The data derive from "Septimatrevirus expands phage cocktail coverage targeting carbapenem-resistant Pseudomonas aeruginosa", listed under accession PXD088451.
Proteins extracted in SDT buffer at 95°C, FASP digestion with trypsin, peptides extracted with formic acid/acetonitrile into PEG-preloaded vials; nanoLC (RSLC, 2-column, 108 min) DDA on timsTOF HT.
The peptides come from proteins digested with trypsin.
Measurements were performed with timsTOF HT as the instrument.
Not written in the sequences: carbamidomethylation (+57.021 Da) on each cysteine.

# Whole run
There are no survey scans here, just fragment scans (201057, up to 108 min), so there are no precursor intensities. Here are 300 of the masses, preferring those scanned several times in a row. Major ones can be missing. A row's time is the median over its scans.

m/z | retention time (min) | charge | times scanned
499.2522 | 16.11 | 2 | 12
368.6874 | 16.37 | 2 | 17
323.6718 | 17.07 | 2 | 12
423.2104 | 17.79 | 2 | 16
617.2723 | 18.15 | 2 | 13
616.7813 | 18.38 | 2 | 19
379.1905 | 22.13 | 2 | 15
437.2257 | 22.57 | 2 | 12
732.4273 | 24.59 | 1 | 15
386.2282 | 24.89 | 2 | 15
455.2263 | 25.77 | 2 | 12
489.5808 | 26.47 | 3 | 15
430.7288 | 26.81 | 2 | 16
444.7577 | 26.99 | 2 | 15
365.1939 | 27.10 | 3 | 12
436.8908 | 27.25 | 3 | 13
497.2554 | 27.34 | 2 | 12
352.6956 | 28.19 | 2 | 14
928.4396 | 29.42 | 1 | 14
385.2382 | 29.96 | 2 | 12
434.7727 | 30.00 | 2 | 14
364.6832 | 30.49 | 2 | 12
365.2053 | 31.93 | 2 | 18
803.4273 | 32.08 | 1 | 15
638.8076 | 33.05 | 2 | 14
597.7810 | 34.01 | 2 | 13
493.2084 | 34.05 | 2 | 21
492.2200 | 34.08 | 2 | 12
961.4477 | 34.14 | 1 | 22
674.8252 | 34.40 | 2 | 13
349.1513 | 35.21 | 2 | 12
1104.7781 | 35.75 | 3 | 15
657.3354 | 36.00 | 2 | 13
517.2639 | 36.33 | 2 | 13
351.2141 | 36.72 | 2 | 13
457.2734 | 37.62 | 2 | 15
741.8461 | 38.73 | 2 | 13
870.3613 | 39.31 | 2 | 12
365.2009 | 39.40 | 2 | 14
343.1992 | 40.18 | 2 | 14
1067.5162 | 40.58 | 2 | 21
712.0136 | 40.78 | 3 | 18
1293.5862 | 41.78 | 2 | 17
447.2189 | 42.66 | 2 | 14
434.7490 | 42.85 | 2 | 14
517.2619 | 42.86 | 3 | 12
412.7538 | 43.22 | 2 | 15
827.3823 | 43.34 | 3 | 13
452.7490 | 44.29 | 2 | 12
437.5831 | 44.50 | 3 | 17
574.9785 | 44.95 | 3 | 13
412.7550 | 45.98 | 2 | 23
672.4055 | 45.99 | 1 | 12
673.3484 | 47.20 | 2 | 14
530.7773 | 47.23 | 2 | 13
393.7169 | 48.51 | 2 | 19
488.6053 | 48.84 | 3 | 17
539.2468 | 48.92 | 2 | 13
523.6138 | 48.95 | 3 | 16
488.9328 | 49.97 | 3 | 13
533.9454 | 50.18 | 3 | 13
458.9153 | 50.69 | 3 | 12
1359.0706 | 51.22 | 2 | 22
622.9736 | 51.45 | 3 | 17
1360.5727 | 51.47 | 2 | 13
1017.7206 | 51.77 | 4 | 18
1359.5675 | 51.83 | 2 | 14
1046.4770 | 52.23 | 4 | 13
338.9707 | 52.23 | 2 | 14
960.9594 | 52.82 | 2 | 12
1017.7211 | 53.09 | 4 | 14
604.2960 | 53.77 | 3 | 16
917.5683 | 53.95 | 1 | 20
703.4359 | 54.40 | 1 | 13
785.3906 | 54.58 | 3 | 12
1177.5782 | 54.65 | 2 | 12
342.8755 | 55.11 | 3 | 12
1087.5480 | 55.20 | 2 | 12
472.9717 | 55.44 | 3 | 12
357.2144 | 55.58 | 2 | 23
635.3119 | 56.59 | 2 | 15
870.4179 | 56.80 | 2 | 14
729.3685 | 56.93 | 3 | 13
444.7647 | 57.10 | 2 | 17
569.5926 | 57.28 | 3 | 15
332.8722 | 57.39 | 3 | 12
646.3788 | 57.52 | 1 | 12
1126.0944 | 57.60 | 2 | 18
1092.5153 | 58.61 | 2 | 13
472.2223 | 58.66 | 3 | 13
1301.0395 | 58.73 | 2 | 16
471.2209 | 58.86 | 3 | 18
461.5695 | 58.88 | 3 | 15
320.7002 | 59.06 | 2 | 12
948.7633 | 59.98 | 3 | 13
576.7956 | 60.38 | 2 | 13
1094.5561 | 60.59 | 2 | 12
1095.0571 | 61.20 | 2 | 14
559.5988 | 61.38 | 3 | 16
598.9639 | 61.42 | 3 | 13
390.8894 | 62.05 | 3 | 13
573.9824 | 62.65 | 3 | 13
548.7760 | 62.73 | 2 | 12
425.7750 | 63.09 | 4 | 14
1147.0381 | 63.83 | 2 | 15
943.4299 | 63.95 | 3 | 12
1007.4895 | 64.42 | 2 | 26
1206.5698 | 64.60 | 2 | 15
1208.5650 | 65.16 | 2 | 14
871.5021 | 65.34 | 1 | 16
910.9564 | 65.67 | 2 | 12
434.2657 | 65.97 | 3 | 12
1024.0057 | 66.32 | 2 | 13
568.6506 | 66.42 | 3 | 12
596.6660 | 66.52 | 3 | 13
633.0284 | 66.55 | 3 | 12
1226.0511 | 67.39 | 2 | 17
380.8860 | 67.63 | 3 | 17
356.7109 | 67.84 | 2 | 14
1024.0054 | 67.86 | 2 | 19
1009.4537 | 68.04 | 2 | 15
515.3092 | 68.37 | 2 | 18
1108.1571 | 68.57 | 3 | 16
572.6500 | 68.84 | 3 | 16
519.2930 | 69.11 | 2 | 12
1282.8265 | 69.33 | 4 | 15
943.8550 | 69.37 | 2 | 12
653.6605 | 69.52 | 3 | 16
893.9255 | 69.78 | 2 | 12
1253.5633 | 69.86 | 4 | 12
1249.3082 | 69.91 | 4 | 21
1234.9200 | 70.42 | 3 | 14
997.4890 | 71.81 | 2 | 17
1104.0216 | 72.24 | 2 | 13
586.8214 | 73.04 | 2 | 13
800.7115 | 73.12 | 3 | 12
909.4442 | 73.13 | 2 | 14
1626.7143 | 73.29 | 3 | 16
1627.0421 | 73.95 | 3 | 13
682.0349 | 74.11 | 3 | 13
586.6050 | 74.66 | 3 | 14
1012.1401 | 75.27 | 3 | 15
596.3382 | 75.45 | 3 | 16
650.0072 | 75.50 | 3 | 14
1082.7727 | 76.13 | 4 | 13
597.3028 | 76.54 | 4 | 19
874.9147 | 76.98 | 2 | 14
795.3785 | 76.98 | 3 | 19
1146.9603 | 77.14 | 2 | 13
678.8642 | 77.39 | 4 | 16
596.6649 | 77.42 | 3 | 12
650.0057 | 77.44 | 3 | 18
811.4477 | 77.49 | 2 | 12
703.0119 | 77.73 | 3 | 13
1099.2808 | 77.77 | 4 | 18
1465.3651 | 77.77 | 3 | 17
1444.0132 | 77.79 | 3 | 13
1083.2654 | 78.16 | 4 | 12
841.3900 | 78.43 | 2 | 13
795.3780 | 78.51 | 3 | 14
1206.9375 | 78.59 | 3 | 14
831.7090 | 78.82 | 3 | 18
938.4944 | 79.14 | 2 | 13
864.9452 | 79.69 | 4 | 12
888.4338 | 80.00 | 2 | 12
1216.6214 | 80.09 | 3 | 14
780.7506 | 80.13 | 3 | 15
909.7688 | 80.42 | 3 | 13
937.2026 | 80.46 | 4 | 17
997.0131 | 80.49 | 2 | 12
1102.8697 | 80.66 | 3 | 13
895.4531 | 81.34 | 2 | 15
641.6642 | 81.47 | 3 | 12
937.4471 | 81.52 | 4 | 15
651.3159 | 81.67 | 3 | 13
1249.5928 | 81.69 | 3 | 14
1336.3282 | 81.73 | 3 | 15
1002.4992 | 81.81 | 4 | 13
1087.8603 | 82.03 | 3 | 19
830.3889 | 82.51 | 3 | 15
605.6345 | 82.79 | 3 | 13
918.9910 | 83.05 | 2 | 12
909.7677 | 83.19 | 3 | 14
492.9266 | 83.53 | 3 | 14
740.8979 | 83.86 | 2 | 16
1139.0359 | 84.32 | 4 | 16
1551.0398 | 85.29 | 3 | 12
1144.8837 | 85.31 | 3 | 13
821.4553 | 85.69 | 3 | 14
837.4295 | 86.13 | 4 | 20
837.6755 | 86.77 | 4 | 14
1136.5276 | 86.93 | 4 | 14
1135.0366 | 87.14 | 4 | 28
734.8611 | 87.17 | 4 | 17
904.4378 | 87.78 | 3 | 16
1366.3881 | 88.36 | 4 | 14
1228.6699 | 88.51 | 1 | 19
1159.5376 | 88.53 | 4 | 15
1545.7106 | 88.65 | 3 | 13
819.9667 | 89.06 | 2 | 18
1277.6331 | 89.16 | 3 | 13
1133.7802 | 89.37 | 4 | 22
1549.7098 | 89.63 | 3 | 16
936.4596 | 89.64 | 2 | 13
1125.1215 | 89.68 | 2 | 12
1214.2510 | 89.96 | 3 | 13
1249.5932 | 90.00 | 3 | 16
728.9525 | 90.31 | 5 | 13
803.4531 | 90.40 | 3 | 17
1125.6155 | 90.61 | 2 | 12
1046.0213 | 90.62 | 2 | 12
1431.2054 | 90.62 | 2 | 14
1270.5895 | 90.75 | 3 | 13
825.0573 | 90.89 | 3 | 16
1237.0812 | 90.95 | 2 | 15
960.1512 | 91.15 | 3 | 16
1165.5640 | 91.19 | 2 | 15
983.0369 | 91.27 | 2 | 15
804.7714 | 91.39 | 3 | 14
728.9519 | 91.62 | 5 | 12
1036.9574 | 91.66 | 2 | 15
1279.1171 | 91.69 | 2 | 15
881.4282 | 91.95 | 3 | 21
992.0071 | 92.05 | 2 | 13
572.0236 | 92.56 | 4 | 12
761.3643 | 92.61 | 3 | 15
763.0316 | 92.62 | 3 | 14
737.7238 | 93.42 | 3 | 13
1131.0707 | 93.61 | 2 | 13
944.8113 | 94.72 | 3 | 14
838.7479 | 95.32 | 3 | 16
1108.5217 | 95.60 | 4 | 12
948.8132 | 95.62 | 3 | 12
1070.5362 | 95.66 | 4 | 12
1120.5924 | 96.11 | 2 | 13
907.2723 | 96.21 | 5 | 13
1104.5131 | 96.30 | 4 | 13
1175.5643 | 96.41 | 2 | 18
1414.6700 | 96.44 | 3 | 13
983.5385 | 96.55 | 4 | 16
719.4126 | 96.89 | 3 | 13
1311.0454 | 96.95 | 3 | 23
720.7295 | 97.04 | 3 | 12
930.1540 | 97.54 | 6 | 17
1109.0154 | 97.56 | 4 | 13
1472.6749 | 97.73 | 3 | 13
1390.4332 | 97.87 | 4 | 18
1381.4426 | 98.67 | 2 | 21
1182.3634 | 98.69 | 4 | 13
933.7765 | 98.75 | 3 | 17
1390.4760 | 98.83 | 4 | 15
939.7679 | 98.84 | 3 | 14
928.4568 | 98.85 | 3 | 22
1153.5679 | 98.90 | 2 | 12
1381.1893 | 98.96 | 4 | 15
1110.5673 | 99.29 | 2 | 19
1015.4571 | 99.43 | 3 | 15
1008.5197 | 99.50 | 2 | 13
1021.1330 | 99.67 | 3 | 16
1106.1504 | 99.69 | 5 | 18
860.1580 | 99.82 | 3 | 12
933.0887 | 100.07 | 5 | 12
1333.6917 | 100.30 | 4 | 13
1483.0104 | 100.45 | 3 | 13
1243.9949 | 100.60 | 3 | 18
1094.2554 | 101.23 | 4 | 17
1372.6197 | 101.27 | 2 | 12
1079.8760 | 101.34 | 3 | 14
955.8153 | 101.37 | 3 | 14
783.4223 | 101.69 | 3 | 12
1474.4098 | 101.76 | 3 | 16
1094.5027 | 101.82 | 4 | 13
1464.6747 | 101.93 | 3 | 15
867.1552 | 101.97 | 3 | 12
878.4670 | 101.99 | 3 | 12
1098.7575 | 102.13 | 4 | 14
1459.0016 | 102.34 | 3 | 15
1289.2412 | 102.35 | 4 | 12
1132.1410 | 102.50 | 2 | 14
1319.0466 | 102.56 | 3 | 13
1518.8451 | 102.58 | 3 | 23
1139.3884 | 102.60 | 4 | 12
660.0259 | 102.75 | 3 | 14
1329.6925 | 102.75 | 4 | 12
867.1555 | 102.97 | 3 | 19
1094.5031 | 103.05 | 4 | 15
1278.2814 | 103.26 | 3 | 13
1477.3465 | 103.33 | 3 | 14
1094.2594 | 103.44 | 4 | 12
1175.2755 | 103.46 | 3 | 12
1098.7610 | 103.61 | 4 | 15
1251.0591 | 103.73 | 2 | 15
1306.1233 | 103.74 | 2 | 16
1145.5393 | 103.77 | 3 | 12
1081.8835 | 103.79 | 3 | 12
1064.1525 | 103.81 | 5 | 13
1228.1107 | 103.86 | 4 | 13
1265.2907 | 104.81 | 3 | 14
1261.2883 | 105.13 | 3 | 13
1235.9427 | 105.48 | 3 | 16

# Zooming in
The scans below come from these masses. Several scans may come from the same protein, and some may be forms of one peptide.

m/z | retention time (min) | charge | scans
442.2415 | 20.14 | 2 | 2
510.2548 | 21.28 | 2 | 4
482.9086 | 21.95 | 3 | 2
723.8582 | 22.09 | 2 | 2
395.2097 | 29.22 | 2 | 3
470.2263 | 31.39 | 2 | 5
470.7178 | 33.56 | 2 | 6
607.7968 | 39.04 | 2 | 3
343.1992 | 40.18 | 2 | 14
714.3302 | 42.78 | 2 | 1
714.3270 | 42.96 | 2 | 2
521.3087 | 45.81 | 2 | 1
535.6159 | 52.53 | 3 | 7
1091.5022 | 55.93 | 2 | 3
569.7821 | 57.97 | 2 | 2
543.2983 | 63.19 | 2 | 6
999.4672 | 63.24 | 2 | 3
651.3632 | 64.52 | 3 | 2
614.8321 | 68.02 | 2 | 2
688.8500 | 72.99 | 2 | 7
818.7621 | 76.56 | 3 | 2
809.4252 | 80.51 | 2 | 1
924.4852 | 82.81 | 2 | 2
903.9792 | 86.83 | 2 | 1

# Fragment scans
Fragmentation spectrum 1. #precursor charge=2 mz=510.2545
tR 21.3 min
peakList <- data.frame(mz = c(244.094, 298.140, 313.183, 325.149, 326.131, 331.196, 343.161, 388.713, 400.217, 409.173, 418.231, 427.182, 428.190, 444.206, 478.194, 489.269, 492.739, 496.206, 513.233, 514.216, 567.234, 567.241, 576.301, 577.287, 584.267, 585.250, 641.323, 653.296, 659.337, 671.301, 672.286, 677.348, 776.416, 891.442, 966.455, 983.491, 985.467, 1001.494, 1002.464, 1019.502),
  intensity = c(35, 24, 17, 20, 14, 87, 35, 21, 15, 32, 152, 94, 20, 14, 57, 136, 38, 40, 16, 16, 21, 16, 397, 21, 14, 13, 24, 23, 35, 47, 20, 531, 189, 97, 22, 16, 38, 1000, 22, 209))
Peak annotations:
331.196: y3 +PSK
418.231: y4 +S
489.269: y5 +A
576.301: y6 +S
677.348: y7 +T
776.416: y8 +V
388.713: y8++
891.442: y9 +D
244.094: b2 +QD
343.161: b3 +V
444.206: b4 +T
400.217: y4-H2O
659.337: y7-H2O
325.149: b3-H2O
326.131: b3-NH3
427.182: b4-NH3
513.233: b5-H2O
514.216: b5-NH3
584.267: b6-H2O
585.250: b6-NH3
671.301: b7-H2O
672.286: b7-NH3
1019.502: p
Peptide candidates: {"QDVTSASPSK": "99%"}

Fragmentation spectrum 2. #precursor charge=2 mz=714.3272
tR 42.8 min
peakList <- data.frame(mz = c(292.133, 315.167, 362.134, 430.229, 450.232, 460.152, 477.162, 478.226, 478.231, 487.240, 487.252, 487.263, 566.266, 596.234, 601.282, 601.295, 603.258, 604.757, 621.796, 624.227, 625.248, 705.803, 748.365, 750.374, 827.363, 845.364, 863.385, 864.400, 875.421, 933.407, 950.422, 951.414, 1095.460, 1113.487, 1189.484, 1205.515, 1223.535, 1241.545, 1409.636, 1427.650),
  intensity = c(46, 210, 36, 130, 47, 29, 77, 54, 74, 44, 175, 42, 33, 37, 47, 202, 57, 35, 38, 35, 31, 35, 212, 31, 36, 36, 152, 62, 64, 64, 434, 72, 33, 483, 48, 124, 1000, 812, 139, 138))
Peak annotations:
430.229: y4
487.252: y5 +G
601.295: y6 +N
748.365: y7 +F
863.385: y8 +D
950.422: y9 +S
1113.487: y10 +Y
1241.545: y11 +Q
315.167: b3 +SVQ
478.231: b4 +Y
827.363: b7 +SDF
1223.535: y11-H2O
450.232: a4
1427.650: p
Peptide candidates: {"SVQYSDFNGPGEK": "99%"}

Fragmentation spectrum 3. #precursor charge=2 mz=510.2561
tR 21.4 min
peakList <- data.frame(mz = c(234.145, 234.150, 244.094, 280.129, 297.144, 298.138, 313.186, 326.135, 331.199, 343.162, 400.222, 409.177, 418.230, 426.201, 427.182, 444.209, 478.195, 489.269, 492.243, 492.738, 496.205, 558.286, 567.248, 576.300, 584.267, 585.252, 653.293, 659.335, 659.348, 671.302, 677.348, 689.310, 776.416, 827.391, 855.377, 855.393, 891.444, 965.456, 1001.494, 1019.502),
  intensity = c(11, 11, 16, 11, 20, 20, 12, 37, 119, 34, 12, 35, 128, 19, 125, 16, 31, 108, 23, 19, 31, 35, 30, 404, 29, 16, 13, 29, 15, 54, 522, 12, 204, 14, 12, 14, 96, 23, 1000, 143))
The same precursor as scan 1 and at about the same time. The peaks in common include scan 1's b4, y3, y4, y5, y6, y7, y8 and y9.
Peak annotations:
234.145: y2 +SK
331.199: y3 +P
418.230: y4 +S
489.269: y5 +A
576.300: y6 +S
677.348: y7 +T
776.416: y8 +V
891.444: y9 +D
244.094: b2 +QD
343.162: b3 +V
444.209: b4 +T
689.310: b7 +SAS
313.186: y3-H2O
400.222: y4-H2O
558.286: y6-H2O
659.335: y7-H2O
326.135: b3-NH3
426.201: b4-H2O
427.182: b4-NH3
584.267: b6-H2O
585.252: b6-NH3
671.302: b7-H2O
1019.502: p
Peptide candidates: {"QDVTSASPSK": "99%"}

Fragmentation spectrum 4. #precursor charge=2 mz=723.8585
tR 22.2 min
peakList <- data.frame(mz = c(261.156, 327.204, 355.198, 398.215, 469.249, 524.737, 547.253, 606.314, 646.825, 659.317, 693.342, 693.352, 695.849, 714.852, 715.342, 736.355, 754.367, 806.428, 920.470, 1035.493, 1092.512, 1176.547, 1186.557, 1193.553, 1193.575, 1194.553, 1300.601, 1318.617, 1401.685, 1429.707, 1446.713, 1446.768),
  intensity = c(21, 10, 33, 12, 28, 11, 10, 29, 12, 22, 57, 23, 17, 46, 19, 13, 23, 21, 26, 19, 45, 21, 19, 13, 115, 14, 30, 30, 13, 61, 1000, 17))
Peak annotations:
261.156: y2 +NK
398.215: y3 +H
469.249: y4 +A
606.314: y5 +H
693.342: y6 +S
806.428: y7 +I
920.470: y8 +N
1035.493: y9 +N[+0.9840]
1092.512: y10 +G
1193.575: y11 +T
646.825: y12++ +V
355.198: b4
754.367: b8
1186.557: b12
1300.601: b13 +N
1176.547: y11-NH3
736.355: b8-H2O
327.204: a4
714.852: p-H2O++
715.342: p-NH3++
1446.713: p
Peptide candidates: {"GPVTGN[+0.9840]NISHAHNK": "95%"}

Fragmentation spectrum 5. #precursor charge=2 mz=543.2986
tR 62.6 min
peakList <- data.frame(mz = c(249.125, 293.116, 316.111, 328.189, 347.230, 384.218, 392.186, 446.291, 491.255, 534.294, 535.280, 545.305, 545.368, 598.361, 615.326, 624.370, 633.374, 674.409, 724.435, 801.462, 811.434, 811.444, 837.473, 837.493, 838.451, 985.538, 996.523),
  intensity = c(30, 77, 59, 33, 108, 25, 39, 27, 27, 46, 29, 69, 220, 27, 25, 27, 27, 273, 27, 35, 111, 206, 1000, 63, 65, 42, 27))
Peak annotations:
347.230: y3 +LSK
545.368: y5 +VV
674.409: y6 +E
837.473: y7 +Y
249.125: b2 +TF
534.294: p-H2O++
293.116: int YE
328.189: int EVV
392.186: int YEV
491.255: int YEVV
Peptide candidates: {"TFYEVVLSK": "99%"}

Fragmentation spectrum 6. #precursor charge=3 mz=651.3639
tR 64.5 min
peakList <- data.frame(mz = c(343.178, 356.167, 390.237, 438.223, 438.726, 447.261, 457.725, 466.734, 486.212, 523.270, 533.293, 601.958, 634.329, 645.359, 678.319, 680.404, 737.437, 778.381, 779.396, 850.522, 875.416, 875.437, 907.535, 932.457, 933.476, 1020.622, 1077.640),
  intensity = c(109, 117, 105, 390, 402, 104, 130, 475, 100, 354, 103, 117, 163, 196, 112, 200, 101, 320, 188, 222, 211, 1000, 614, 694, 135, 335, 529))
Peak annotations:
533.293: y4
634.329: y5 +T
778.381: y7 +GS
875.437: y8 +P
438.223: y8++
932.457: y9 +G
466.734: y9++
523.270: y10++ +I
680.404: b7
390.237: b8++ +V
850.522: b9 +A
907.535: b10 +G
1020.622: b11 +I
1077.640: b12 +G
457.725: y9-H2O++
645.359: p-H2O+++
438.726: y8++ 13C
Peptide candidates: {"LGGKPNLVAGIGPGSTTAWR": "90%"}

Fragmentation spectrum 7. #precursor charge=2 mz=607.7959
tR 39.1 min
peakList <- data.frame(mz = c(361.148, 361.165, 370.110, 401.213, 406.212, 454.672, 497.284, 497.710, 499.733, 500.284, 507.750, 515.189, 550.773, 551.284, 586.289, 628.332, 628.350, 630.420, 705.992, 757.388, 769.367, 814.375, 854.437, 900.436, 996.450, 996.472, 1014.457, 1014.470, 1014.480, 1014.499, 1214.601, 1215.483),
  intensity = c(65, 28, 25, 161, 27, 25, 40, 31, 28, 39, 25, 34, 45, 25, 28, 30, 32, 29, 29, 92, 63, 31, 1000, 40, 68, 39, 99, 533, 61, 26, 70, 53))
Peak annotations:
401.213: y3 +PER
500.284: y4 +V
628.350: y5 +Q
757.388: y6 +E
854.437: y7 +P
1014.470: y8 +C
361.148: b3 +SIC
814.375: b7
996.450: y8-H2O
515.189: int CPEQ
551.284: int PEQVP
Peptide candidates: {"SICPEQVPER": "99%"}

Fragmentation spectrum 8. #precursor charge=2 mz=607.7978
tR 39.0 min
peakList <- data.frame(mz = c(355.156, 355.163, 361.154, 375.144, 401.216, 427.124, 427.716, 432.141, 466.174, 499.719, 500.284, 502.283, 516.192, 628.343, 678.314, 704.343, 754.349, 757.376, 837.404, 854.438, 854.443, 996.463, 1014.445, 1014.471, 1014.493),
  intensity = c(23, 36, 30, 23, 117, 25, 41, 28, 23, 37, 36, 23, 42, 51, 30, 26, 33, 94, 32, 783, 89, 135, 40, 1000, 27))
The same precursor as scan 7 and at about the same time. Shared peaks include scan 7's b3, y3, y4, y5, y7 and y8.
Peak annotations:
401.216: y3 +PER
500.284: y4 +V
628.343: y5 +Q
854.438: y7 +PE
1014.471: y8 +C
361.154: b3 +SIC
837.404: y7-NH3
996.463: y8-H2O
355.163: int PEQ
Peptide candidates: {"SICPEQVPER": "99%"}

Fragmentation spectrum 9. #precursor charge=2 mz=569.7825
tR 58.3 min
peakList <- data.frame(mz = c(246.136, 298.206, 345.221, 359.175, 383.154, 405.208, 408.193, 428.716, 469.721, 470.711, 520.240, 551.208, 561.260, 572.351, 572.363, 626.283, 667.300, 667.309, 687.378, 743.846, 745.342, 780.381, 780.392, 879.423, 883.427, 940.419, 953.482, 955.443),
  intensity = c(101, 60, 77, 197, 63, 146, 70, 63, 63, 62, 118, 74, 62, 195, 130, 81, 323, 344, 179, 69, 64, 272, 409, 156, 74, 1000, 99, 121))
Peak annotations:
405.208: y3 +TER
520.240: y4 +D
667.309: y5 +F
780.392: y6 +L
940.419: y7 +C
470.711: y7++
359.175: b3 +VVC
561.260: p-NH3++
Peptide candidates: {"VVCLFDTER": "99%"}

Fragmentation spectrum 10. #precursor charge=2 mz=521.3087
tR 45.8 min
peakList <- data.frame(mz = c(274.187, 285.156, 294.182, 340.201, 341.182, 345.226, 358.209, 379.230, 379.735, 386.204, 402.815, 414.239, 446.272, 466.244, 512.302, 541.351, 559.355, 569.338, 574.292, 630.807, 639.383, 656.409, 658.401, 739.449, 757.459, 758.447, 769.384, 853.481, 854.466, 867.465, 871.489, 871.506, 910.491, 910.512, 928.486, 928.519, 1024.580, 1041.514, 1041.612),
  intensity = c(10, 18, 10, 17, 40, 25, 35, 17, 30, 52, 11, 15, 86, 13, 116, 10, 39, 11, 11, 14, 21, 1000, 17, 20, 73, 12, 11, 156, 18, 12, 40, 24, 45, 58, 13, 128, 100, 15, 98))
Peak annotations:
274.187: y2 +VR
345.226: y3 +A
446.272: y4 +T
559.355: y5 +I
656.409: y6 +P
757.459: y7 +T
379.230: y7++
871.506: y8 +N
928.519: y9 +G
285.156: b3 +LGN
386.204: b4 +T
541.351: y5-H2O
639.383: y6-NH3
739.449: y7-H2O
853.481: y8-H2O
854.466: y8-NH3
910.512: y9-H2O
358.209: a4
512.302: p-H2O++
1041.612: p
Peptide candidates: {"LGNTPITAVR": "99%"}

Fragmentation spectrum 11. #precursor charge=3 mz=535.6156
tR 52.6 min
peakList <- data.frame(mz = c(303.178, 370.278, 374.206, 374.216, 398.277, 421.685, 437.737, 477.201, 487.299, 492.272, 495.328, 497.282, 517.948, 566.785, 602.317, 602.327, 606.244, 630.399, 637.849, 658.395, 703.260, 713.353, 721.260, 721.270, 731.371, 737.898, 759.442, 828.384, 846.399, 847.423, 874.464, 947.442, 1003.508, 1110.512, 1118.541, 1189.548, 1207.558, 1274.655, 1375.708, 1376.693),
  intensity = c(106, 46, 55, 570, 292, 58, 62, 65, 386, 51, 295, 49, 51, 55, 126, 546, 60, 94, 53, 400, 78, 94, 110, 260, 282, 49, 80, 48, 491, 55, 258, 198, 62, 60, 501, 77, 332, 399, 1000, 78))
Peak annotations:
303.178: y3 +GAR
374.216: y4 +A
487.299: y5 +I
602.327: y6 +D
731.371: y7 +E
846.399: y8 +D
947.442: y9 +T
1110.512: y10 +Y
1207.558: y11 +P
398.277: b4
495.328: b5 +P
658.395: b6 +Y
759.442: b7 +T
874.464: b8 +D
437.737: b8++
1003.508: b9 +E
1118.541: b10 +D
713.353: y7-H2O
828.384: y8-H2O
1189.548: y11-H2O
630.399: a6
477.201: int PYTD
606.244: int PYTDE
721.270: int PYTDED
Peptide candidates: {"KLGVPYTDEDIAGAR": "99%"}

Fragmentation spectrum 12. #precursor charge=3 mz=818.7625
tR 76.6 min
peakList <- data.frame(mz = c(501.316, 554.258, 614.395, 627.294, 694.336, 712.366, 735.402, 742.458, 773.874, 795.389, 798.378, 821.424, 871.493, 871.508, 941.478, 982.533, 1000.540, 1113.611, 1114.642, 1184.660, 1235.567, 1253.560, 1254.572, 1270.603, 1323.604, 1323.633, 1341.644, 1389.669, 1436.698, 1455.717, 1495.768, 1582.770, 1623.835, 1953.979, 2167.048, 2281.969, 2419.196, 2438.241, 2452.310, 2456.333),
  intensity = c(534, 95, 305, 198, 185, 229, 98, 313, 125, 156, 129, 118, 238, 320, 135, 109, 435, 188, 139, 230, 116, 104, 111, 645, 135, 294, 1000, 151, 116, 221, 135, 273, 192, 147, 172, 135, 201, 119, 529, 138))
Peak annotations:
501.316: y4
614.395: y5 +I
742.458: y6 +Q
871.493: y7 +E
1000.540: y8 +E
1113.611: y9 +L
1184.660: y10 +A
821.424: y14++
712.366: b6
941.478: b8 +TQ
1270.603: b11 +SNQ
1341.644: b12 +A
1953.979: b17
2167.048: b19 +NV
982.533: y8-H2O
1495.768: y13-H2O
1623.835: y14-H2O
795.389: b7-H2O
1253.560: b11-NH3
1323.633: b12-H2O
1436.698: b13-H2O
1254.572: b11-NH3 13C
Peptide candidates: {"QQLDNLTQSNQALEEQINVLR": "99%"}

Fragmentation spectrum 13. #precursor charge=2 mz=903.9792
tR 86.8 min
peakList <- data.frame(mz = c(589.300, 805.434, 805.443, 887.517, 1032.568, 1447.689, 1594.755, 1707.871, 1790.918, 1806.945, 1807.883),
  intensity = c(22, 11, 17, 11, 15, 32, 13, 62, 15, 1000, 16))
Peak annotations:
805.443: y7
1032.568: y9 +NI
1707.871: y15
589.300: b6
1806.945: p
Peptide candidates: {"VPSTGFWNITIDTVTR": "90%"}

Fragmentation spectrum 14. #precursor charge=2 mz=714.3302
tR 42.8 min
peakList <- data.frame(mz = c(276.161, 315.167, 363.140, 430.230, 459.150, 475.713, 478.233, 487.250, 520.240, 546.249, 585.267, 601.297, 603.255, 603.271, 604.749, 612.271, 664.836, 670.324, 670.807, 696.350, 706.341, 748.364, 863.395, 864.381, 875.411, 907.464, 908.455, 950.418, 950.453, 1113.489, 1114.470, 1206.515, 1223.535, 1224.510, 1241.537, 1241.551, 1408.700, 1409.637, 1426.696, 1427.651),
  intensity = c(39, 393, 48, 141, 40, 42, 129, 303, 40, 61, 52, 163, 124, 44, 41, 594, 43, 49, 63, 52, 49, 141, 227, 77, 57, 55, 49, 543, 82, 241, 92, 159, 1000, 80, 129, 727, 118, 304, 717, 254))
Same precursor as scan 2 and at about the same time. Recurring here: that scan's y4, y5, y6, y7, y8, y9, y10 and y11.
Peak annotations:
276.161: y2 +EK
430.230: y4 +PG
487.250: y5 +G
601.297: y6 +N
748.364: y7 +F
863.395: y8 +D
950.418: y9 +S
475.713: y9++
1113.489: y10 +Y
1241.537: y11 +Q
670.807: y12++ +V
315.167: b3 +SVQ
478.233: b4 +Y
1223.535: y11-H2O
1224.510: y11-NH3
612.271: y11-H2O++
1427.651: p
Peptide candidates: {"SVQYSDFNGPGEK": "99%"}

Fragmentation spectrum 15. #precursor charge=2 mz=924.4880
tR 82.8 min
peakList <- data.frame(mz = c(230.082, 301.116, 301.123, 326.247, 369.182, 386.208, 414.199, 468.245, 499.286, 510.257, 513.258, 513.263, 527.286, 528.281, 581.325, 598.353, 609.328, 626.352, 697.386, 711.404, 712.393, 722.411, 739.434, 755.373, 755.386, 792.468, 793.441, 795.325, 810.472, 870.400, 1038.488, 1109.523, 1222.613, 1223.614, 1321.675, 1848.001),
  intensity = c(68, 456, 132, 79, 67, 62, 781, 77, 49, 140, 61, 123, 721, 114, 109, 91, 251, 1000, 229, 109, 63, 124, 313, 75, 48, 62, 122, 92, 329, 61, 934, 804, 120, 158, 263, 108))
Peak annotations:
755.373: y6
870.400: y7 +D
1038.488: y9 +PA
1109.523: y10 +A
1222.613: y11 +I
1321.675: y12 +V
301.116: b3 +DNA
414.199: b4 +L
527.286: b5 +I
626.352: b6 +V
739.434: b7 +I
810.472: b8 +A
510.257: b5-NH3
609.328: b6-NH3
722.411: b7-NH3
792.468: b8-H2O
793.441: b8-NH3
499.286: a5
598.353: a6
1223.614: y11 13C
Peptide candidates: {"DNALIVIAPADYSFNPK": "99%"}

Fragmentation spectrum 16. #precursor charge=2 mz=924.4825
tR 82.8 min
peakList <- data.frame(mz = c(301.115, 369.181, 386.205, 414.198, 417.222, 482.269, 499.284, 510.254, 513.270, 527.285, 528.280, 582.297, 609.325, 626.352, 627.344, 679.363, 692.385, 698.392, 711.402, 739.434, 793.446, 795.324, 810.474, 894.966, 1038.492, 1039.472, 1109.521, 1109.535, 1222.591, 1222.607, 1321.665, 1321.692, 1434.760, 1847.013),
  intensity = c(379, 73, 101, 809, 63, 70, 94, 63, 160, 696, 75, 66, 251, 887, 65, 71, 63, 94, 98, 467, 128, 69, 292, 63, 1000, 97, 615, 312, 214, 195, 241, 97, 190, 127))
The same precursor as scan 15 and at about the same time. The peaks in common include scan 15's b5, b6, b7, b8, y9, y10, y11 and y12.
Peak annotations:
1038.492: y9
1109.521: y10 +A
1222.607: y11 +I
1321.692: y12 +V
1434.760: y13 +I
301.115: b3 +DNA
414.198: b4 +L
527.285: b5 +I
626.352: b6 +V
739.434: b7 +I
810.474: b8 +A
510.254: b5-NH3
609.325: b6-NH3
793.446: b8-NH3
386.205: a4
Peptide candidates: {"DNALIVIAPADYSFNPK": "90%"}

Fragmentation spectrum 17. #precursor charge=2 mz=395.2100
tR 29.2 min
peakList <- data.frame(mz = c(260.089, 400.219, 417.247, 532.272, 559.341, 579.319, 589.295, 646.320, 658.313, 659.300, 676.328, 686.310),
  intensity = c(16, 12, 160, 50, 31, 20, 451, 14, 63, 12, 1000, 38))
Peak annotations:
417.247: y3 +LER
532.272: y4 +D
589.295: y5 +G
676.328: y6 +S
400.219: y3-NH3
658.313: y6-H2O
659.300: y6-NH3
260.089: int SGD
Peptide candidates: {"LSGDLER": "99%"}

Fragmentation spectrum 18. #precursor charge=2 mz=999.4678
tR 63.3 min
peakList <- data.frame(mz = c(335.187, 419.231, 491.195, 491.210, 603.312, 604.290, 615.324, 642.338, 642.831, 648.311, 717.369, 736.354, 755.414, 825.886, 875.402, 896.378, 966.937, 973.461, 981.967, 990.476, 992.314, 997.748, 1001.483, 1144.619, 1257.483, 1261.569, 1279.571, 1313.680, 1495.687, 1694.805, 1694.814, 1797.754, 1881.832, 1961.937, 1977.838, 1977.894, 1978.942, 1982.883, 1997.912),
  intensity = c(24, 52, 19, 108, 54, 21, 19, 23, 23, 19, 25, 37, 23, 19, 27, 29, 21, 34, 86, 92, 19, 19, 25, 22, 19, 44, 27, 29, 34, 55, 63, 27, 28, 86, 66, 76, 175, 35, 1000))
Peak annotations: none
Peptide candidates: not identified

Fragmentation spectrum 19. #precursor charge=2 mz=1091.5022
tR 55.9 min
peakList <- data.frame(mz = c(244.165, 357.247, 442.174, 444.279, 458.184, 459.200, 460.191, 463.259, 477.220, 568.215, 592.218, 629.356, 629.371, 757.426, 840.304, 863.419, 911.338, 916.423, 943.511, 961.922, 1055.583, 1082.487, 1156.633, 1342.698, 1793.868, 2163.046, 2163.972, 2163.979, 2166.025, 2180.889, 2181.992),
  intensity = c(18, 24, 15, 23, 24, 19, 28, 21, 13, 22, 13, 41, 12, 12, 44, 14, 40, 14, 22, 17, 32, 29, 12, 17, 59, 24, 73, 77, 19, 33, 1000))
Peak annotations:
244.165: y2 +PK
357.247: y3 +I
444.279: y4 +S
629.356: y6 +GQ
757.426: y7 +Q
1055.583: y10 +LNA
1156.633: y11 +T
1342.698: y13 +AD
1793.868: y17
460.191: b4
840.304: b7 +CGY
911.338: b8 +A
442.174: b4-H2O
1082.487: p-H2O++
2181.992: p
Peptide candidates: {"ECVACGYADTLNAQGQSIPK": "99%"}

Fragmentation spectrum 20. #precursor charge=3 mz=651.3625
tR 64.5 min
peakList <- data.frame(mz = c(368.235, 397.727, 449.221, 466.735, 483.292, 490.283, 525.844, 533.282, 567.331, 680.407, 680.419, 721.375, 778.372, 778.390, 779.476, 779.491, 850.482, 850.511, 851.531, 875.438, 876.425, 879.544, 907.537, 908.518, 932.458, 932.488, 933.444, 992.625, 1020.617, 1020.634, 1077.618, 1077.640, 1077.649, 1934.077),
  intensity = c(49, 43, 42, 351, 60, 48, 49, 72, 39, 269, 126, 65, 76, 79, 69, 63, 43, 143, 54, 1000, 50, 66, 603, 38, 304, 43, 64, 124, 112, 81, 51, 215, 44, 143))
Same precursor as scan 6 and at about the same time. The peaks in common include scan 6's b10, b11, b12, y4, y7, y8, y9 and y9++.
Peak annotations:
533.282: y4
778.390: y7 +GST
875.438: y8 +P
932.458: y9 +G
466.735: y9++
567.331: b6
680.407: b7 +L
779.476: b8 +V
850.511: b9 +A
907.537: b10 +G
1020.617: b11 +I
1077.640: b12 +G
879.544: a10
992.625: a11
Peptide candidates: {"LGGKPNLVAGIGPGSTTAWR": "99%"}

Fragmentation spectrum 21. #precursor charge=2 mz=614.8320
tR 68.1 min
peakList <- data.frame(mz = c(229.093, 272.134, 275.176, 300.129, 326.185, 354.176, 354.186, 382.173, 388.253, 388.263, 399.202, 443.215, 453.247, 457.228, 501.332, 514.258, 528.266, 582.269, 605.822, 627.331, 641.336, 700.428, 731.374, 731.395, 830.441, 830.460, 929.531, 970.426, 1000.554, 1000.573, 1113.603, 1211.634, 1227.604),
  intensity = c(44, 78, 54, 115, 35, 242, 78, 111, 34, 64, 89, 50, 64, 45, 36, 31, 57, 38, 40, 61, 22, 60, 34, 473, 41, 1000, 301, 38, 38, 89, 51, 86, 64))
Peak annotations:
275.176: y3 +AGK
388.253: y4 +L
501.332: y5 +L
731.395: y7 +DD
830.460: y8 +V
929.531: y9 +V
1000.573: y10 +A
229.093: b3 +GGN
300.129: b4 +A
399.202: b5 +V
382.173: b5-NH3
272.134: a4
605.822: p-H2O++
443.215: int VDDL
457.228: int DDLL
Peptide candidates: {"GGNAVVDDLLAGK": "99%"}

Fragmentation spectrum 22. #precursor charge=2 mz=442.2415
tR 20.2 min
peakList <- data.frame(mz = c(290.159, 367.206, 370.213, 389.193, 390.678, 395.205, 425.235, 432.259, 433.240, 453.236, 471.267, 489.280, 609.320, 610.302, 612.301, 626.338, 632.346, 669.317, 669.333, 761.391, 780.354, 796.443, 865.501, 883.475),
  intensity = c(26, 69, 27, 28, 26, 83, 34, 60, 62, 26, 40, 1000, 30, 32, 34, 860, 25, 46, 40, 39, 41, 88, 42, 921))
Peak annotations:
432.259: y4
489.280: y5 +G
626.338: y6 +H
370.213: y7++ +L
796.443: y8 +G
395.205: b4
471.267: y5-H2O
433.240: p-H2O++
883.475: p
Peptide candidates: {"SGLHGGTVR": "99%"}

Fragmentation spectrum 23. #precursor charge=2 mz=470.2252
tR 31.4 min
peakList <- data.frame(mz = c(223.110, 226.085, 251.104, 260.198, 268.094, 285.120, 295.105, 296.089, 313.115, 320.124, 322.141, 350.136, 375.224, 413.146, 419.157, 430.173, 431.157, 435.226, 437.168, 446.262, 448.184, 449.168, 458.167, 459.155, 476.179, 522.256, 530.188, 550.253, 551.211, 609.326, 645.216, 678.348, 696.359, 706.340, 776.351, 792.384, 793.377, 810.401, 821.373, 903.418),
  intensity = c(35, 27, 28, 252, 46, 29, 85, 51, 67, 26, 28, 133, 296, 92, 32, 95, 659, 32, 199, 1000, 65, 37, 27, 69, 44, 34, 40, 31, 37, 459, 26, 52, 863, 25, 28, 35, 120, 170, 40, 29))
Peak annotations:
260.198: y2 +IK
375.224: y3 +D
446.262: y4 +A
609.326: y5 +Y
696.359: y6 +S
810.401: y7 +N
678.348: y6-H2O
792.384: y7-H2O
793.377: y7-NH3
226.085: b2-H2O
313.115: b3-H2O
476.179: b4-H2O
223.110: int SY-CO
251.104: int SY
322.141: int SYA
350.136: int YAD
437.168: int SYAD
Peptide candidates: {"ENSYADIK": "99%"}

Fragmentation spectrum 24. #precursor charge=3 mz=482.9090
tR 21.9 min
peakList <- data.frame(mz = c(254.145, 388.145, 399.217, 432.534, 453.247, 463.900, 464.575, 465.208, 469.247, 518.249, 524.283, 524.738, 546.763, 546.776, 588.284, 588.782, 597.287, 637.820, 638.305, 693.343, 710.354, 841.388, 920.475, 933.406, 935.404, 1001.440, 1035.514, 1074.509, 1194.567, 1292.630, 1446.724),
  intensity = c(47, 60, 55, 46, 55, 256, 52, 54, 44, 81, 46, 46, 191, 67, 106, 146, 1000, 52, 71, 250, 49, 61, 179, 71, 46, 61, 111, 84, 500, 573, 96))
Same neutral mass as scan 4, at another charge and at about the same time. Shared peaks include that scan's y4, y6, y8 and y9.
Peak annotations:
469.247: y4
693.343: y6 +SH
920.475: y8 +NI
1035.514: y9 +N[+0.9840]
518.249: y9++
546.763: y10++ +G
597.287: y11++ +T
1292.630: y12 +V
463.900: y13+++ +P
841.388: b9
1074.509: y10-H2O
588.284: y11-H2O++
588.782: y11-NH3++
637.820: y12-H2O++
638.305: y12-NH3++
388.145: int TGN[+0.9840]N
Peptide candidates: {"GPVTGN[+0.9840]NISHAHNK": "85%", "GPVTGNN[+0.9840]ISHAHNK": "10%"}
Too few site-determining ions to place the modification firmly.

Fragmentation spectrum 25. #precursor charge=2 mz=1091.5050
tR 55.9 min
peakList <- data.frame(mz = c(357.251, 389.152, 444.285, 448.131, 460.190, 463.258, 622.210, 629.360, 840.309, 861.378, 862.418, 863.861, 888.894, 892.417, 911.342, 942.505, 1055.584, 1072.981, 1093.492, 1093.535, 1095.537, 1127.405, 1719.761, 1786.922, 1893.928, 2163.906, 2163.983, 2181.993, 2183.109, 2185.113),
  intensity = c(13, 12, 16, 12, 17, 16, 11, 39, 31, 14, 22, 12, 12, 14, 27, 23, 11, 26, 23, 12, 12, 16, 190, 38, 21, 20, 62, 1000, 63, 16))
Same precursor as scan 19 and at about the same time. Recurring here: scan 19's b4, b7, b8, y3, y4, y6 and y10.
Peak annotations:
357.251: y3 +IPK
444.285: y4 +S
629.360: y6 +GQ
942.505: y9 +NAQ
1055.584: y10 +L
389.152: b3 +ECV
460.190: b4 +A
840.309: b7 +CGY
911.342: b8 +A
1127.405: b10 +DT
2181.993: p
Peptide candidates: {"ECVACGYADTLNAQGQSIPK": "90%"}

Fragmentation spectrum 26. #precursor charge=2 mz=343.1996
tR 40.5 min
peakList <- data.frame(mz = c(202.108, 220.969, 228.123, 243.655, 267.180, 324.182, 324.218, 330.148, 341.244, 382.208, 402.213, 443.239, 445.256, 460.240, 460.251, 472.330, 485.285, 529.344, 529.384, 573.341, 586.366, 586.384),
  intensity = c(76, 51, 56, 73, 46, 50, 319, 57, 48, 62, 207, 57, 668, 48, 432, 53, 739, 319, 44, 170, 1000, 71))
Peak annotations: none
Peptide candidates: no reliable match

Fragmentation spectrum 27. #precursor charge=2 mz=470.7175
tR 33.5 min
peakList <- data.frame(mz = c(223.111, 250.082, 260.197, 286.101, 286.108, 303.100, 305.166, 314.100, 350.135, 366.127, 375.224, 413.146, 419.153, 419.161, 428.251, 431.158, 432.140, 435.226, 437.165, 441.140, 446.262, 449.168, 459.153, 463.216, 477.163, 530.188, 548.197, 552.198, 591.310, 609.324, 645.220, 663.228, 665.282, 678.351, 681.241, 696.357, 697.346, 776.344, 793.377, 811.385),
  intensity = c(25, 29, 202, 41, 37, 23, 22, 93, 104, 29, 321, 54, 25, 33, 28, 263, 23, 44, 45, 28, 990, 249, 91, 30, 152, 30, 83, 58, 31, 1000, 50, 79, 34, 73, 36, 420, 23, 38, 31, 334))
Relative to scan 23, the neutral mass is about 0.98 Da heavier. Shared peaks include scan 23's y2, y3, y4, y5 and y6. Shifted by that mass: scan 23's y7 to 811.385.
Peak annotations:
260.197: y2 +IK
375.224: y3 +D
446.262: y4 +A
609.324: y5 +Y
305.166: y5++
696.357: y6 +S
811.385: y7 +N[+0.9840]
681.241: b6
428.251: y4-H2O
591.310: y5-H2O
678.351: y6-H2O
793.377: y7-H2O
314.100: b3-H2O
477.163: b4-H2O
548.197: b5-H2O
663.228: b6-H2O
350.135: int YAD
437.165: int N[+0.9840]SYA
463.216: int YADI
Peptide candidates: {"EN[+0.9840]SYADIK": "99%"}

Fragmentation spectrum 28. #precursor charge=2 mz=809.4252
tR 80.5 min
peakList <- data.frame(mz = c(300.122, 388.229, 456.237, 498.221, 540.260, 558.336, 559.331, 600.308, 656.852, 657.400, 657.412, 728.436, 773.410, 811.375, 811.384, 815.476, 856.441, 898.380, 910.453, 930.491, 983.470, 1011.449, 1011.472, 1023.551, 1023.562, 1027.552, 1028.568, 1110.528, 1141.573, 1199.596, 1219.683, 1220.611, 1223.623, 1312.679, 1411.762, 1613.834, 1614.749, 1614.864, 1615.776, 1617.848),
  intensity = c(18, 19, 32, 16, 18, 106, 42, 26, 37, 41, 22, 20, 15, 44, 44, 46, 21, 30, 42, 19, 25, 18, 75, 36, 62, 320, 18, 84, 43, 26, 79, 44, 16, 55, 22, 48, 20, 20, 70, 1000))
Peak annotations:
773.410: y6
1023.562: y8 +HI
1219.683: y10 +PV
1617.848: p
Peptide candidates: {"Q[-17.0265]MGVPVHINIEEIR": "35%"}

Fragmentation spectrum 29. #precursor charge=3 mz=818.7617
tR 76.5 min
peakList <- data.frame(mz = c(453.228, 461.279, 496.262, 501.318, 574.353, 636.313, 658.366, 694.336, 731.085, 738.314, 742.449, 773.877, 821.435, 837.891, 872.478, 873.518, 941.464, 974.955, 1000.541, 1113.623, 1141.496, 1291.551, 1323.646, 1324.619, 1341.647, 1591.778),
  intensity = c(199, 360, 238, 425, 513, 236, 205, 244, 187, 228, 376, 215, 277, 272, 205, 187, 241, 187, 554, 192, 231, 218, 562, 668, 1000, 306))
The same precursor as scan 12 and at about the same time. The peaks in common include that scan's b8, b12, y4, y6, y8, y9 and y14++.
Peak annotations:
501.318: y4
742.449: y6 +QI
1000.541: y8 +EE
1113.623: y9 +L
821.435: y14++
941.464: b8
1341.647: b12
1323.646: b12-H2O
1324.619: b12-NH3
Peptide candidates: {"QQLDNLTQSNQALEEQINVLR": "90%"}

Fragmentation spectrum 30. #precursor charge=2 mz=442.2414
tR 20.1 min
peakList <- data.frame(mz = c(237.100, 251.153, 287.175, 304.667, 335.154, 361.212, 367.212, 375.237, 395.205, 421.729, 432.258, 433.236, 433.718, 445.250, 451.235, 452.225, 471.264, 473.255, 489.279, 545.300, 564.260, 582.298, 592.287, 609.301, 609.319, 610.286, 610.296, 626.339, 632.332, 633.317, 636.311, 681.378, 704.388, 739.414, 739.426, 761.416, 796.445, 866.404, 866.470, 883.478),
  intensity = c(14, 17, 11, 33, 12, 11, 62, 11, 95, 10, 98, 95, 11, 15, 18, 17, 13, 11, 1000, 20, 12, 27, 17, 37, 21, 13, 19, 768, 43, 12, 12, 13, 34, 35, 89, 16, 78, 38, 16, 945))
Same precursor as scan 22 and at about the same time. The peaks in common include that scan's b4, y4, y5, y6 and y8.
Peak annotations:
375.237: y3 +TVR
432.258: y4 +G
489.279: y5 +G
626.339: y6 +H
739.426: y7 +L
796.445: y8 +G
395.205: b4
452.225: b5 +G
610.296: b7 +GT
471.264: y5-H2O
304.667: y6-H2O++
361.212: y7-H2O++
592.287: b7-H2O
367.212: a4
582.298: a7
433.236: p-H2O++
883.478: p
251.153: int LH
Peptide candidates: {"SGLHGGTVR": "99%"}

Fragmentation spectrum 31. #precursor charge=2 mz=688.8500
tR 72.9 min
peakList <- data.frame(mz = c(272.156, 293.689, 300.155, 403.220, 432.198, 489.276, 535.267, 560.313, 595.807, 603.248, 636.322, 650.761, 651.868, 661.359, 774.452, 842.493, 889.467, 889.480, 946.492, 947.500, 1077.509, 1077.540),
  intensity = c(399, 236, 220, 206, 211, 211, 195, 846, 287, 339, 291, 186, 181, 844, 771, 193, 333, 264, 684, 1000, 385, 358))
Peak annotations:
489.276: y4
560.313: y5 +A
661.359: y6 +T
774.452: y7 +I
889.480: y8 +D
946.492: y9 +G
1077.540: y10 +M
595.807: y11++ +L
300.155: b3 +DAL
603.248: b6 +MGD
272.156: a3
Peptide candidates: {"DALMGDITASLNR": "99%"}

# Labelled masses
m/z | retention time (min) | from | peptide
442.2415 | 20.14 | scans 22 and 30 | SGLHGGTVR
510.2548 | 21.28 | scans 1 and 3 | QDVTSASPSK
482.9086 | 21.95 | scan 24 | GPVTGN[+0.9840]NISHAHNK (site uncertain)
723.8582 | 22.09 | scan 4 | GPVTGN[+0.9840]NISHAHNK
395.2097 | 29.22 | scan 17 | LSGDLER
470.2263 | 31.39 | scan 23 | ENSYADIK
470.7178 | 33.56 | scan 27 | EN[+0.9840]SYADIK
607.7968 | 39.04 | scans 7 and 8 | SICPEQVPER
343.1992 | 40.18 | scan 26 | not assigned
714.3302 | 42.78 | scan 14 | SVQYSDFNGPGEK
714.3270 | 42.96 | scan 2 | SVQYSDFNGPGEK
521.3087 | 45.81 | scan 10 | LGNTPITAVR
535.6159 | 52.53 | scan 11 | KLGVPYTDEDIAGAR
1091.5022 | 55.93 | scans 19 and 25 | ECVACGYADTLNAQGQSIPK
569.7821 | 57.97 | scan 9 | VVCLFDTER
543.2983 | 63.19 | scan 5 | TFYEVVLSK
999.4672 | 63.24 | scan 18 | not assigned
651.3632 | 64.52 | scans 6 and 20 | LGGKPNLVAGIGPGSTTAWR
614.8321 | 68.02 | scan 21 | GGNAVVDDLLAGK
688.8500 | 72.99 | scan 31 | DALMGDITASLNR
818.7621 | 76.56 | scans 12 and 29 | QQLDNLTQSNQALEEQINVLR
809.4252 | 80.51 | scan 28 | Q[-17.0265]MGVPVHINIEEIR (only a guess)
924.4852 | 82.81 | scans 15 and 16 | DNALIVIAPADYSFNPK
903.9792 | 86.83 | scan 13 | VPSTGFWNITIDTVTR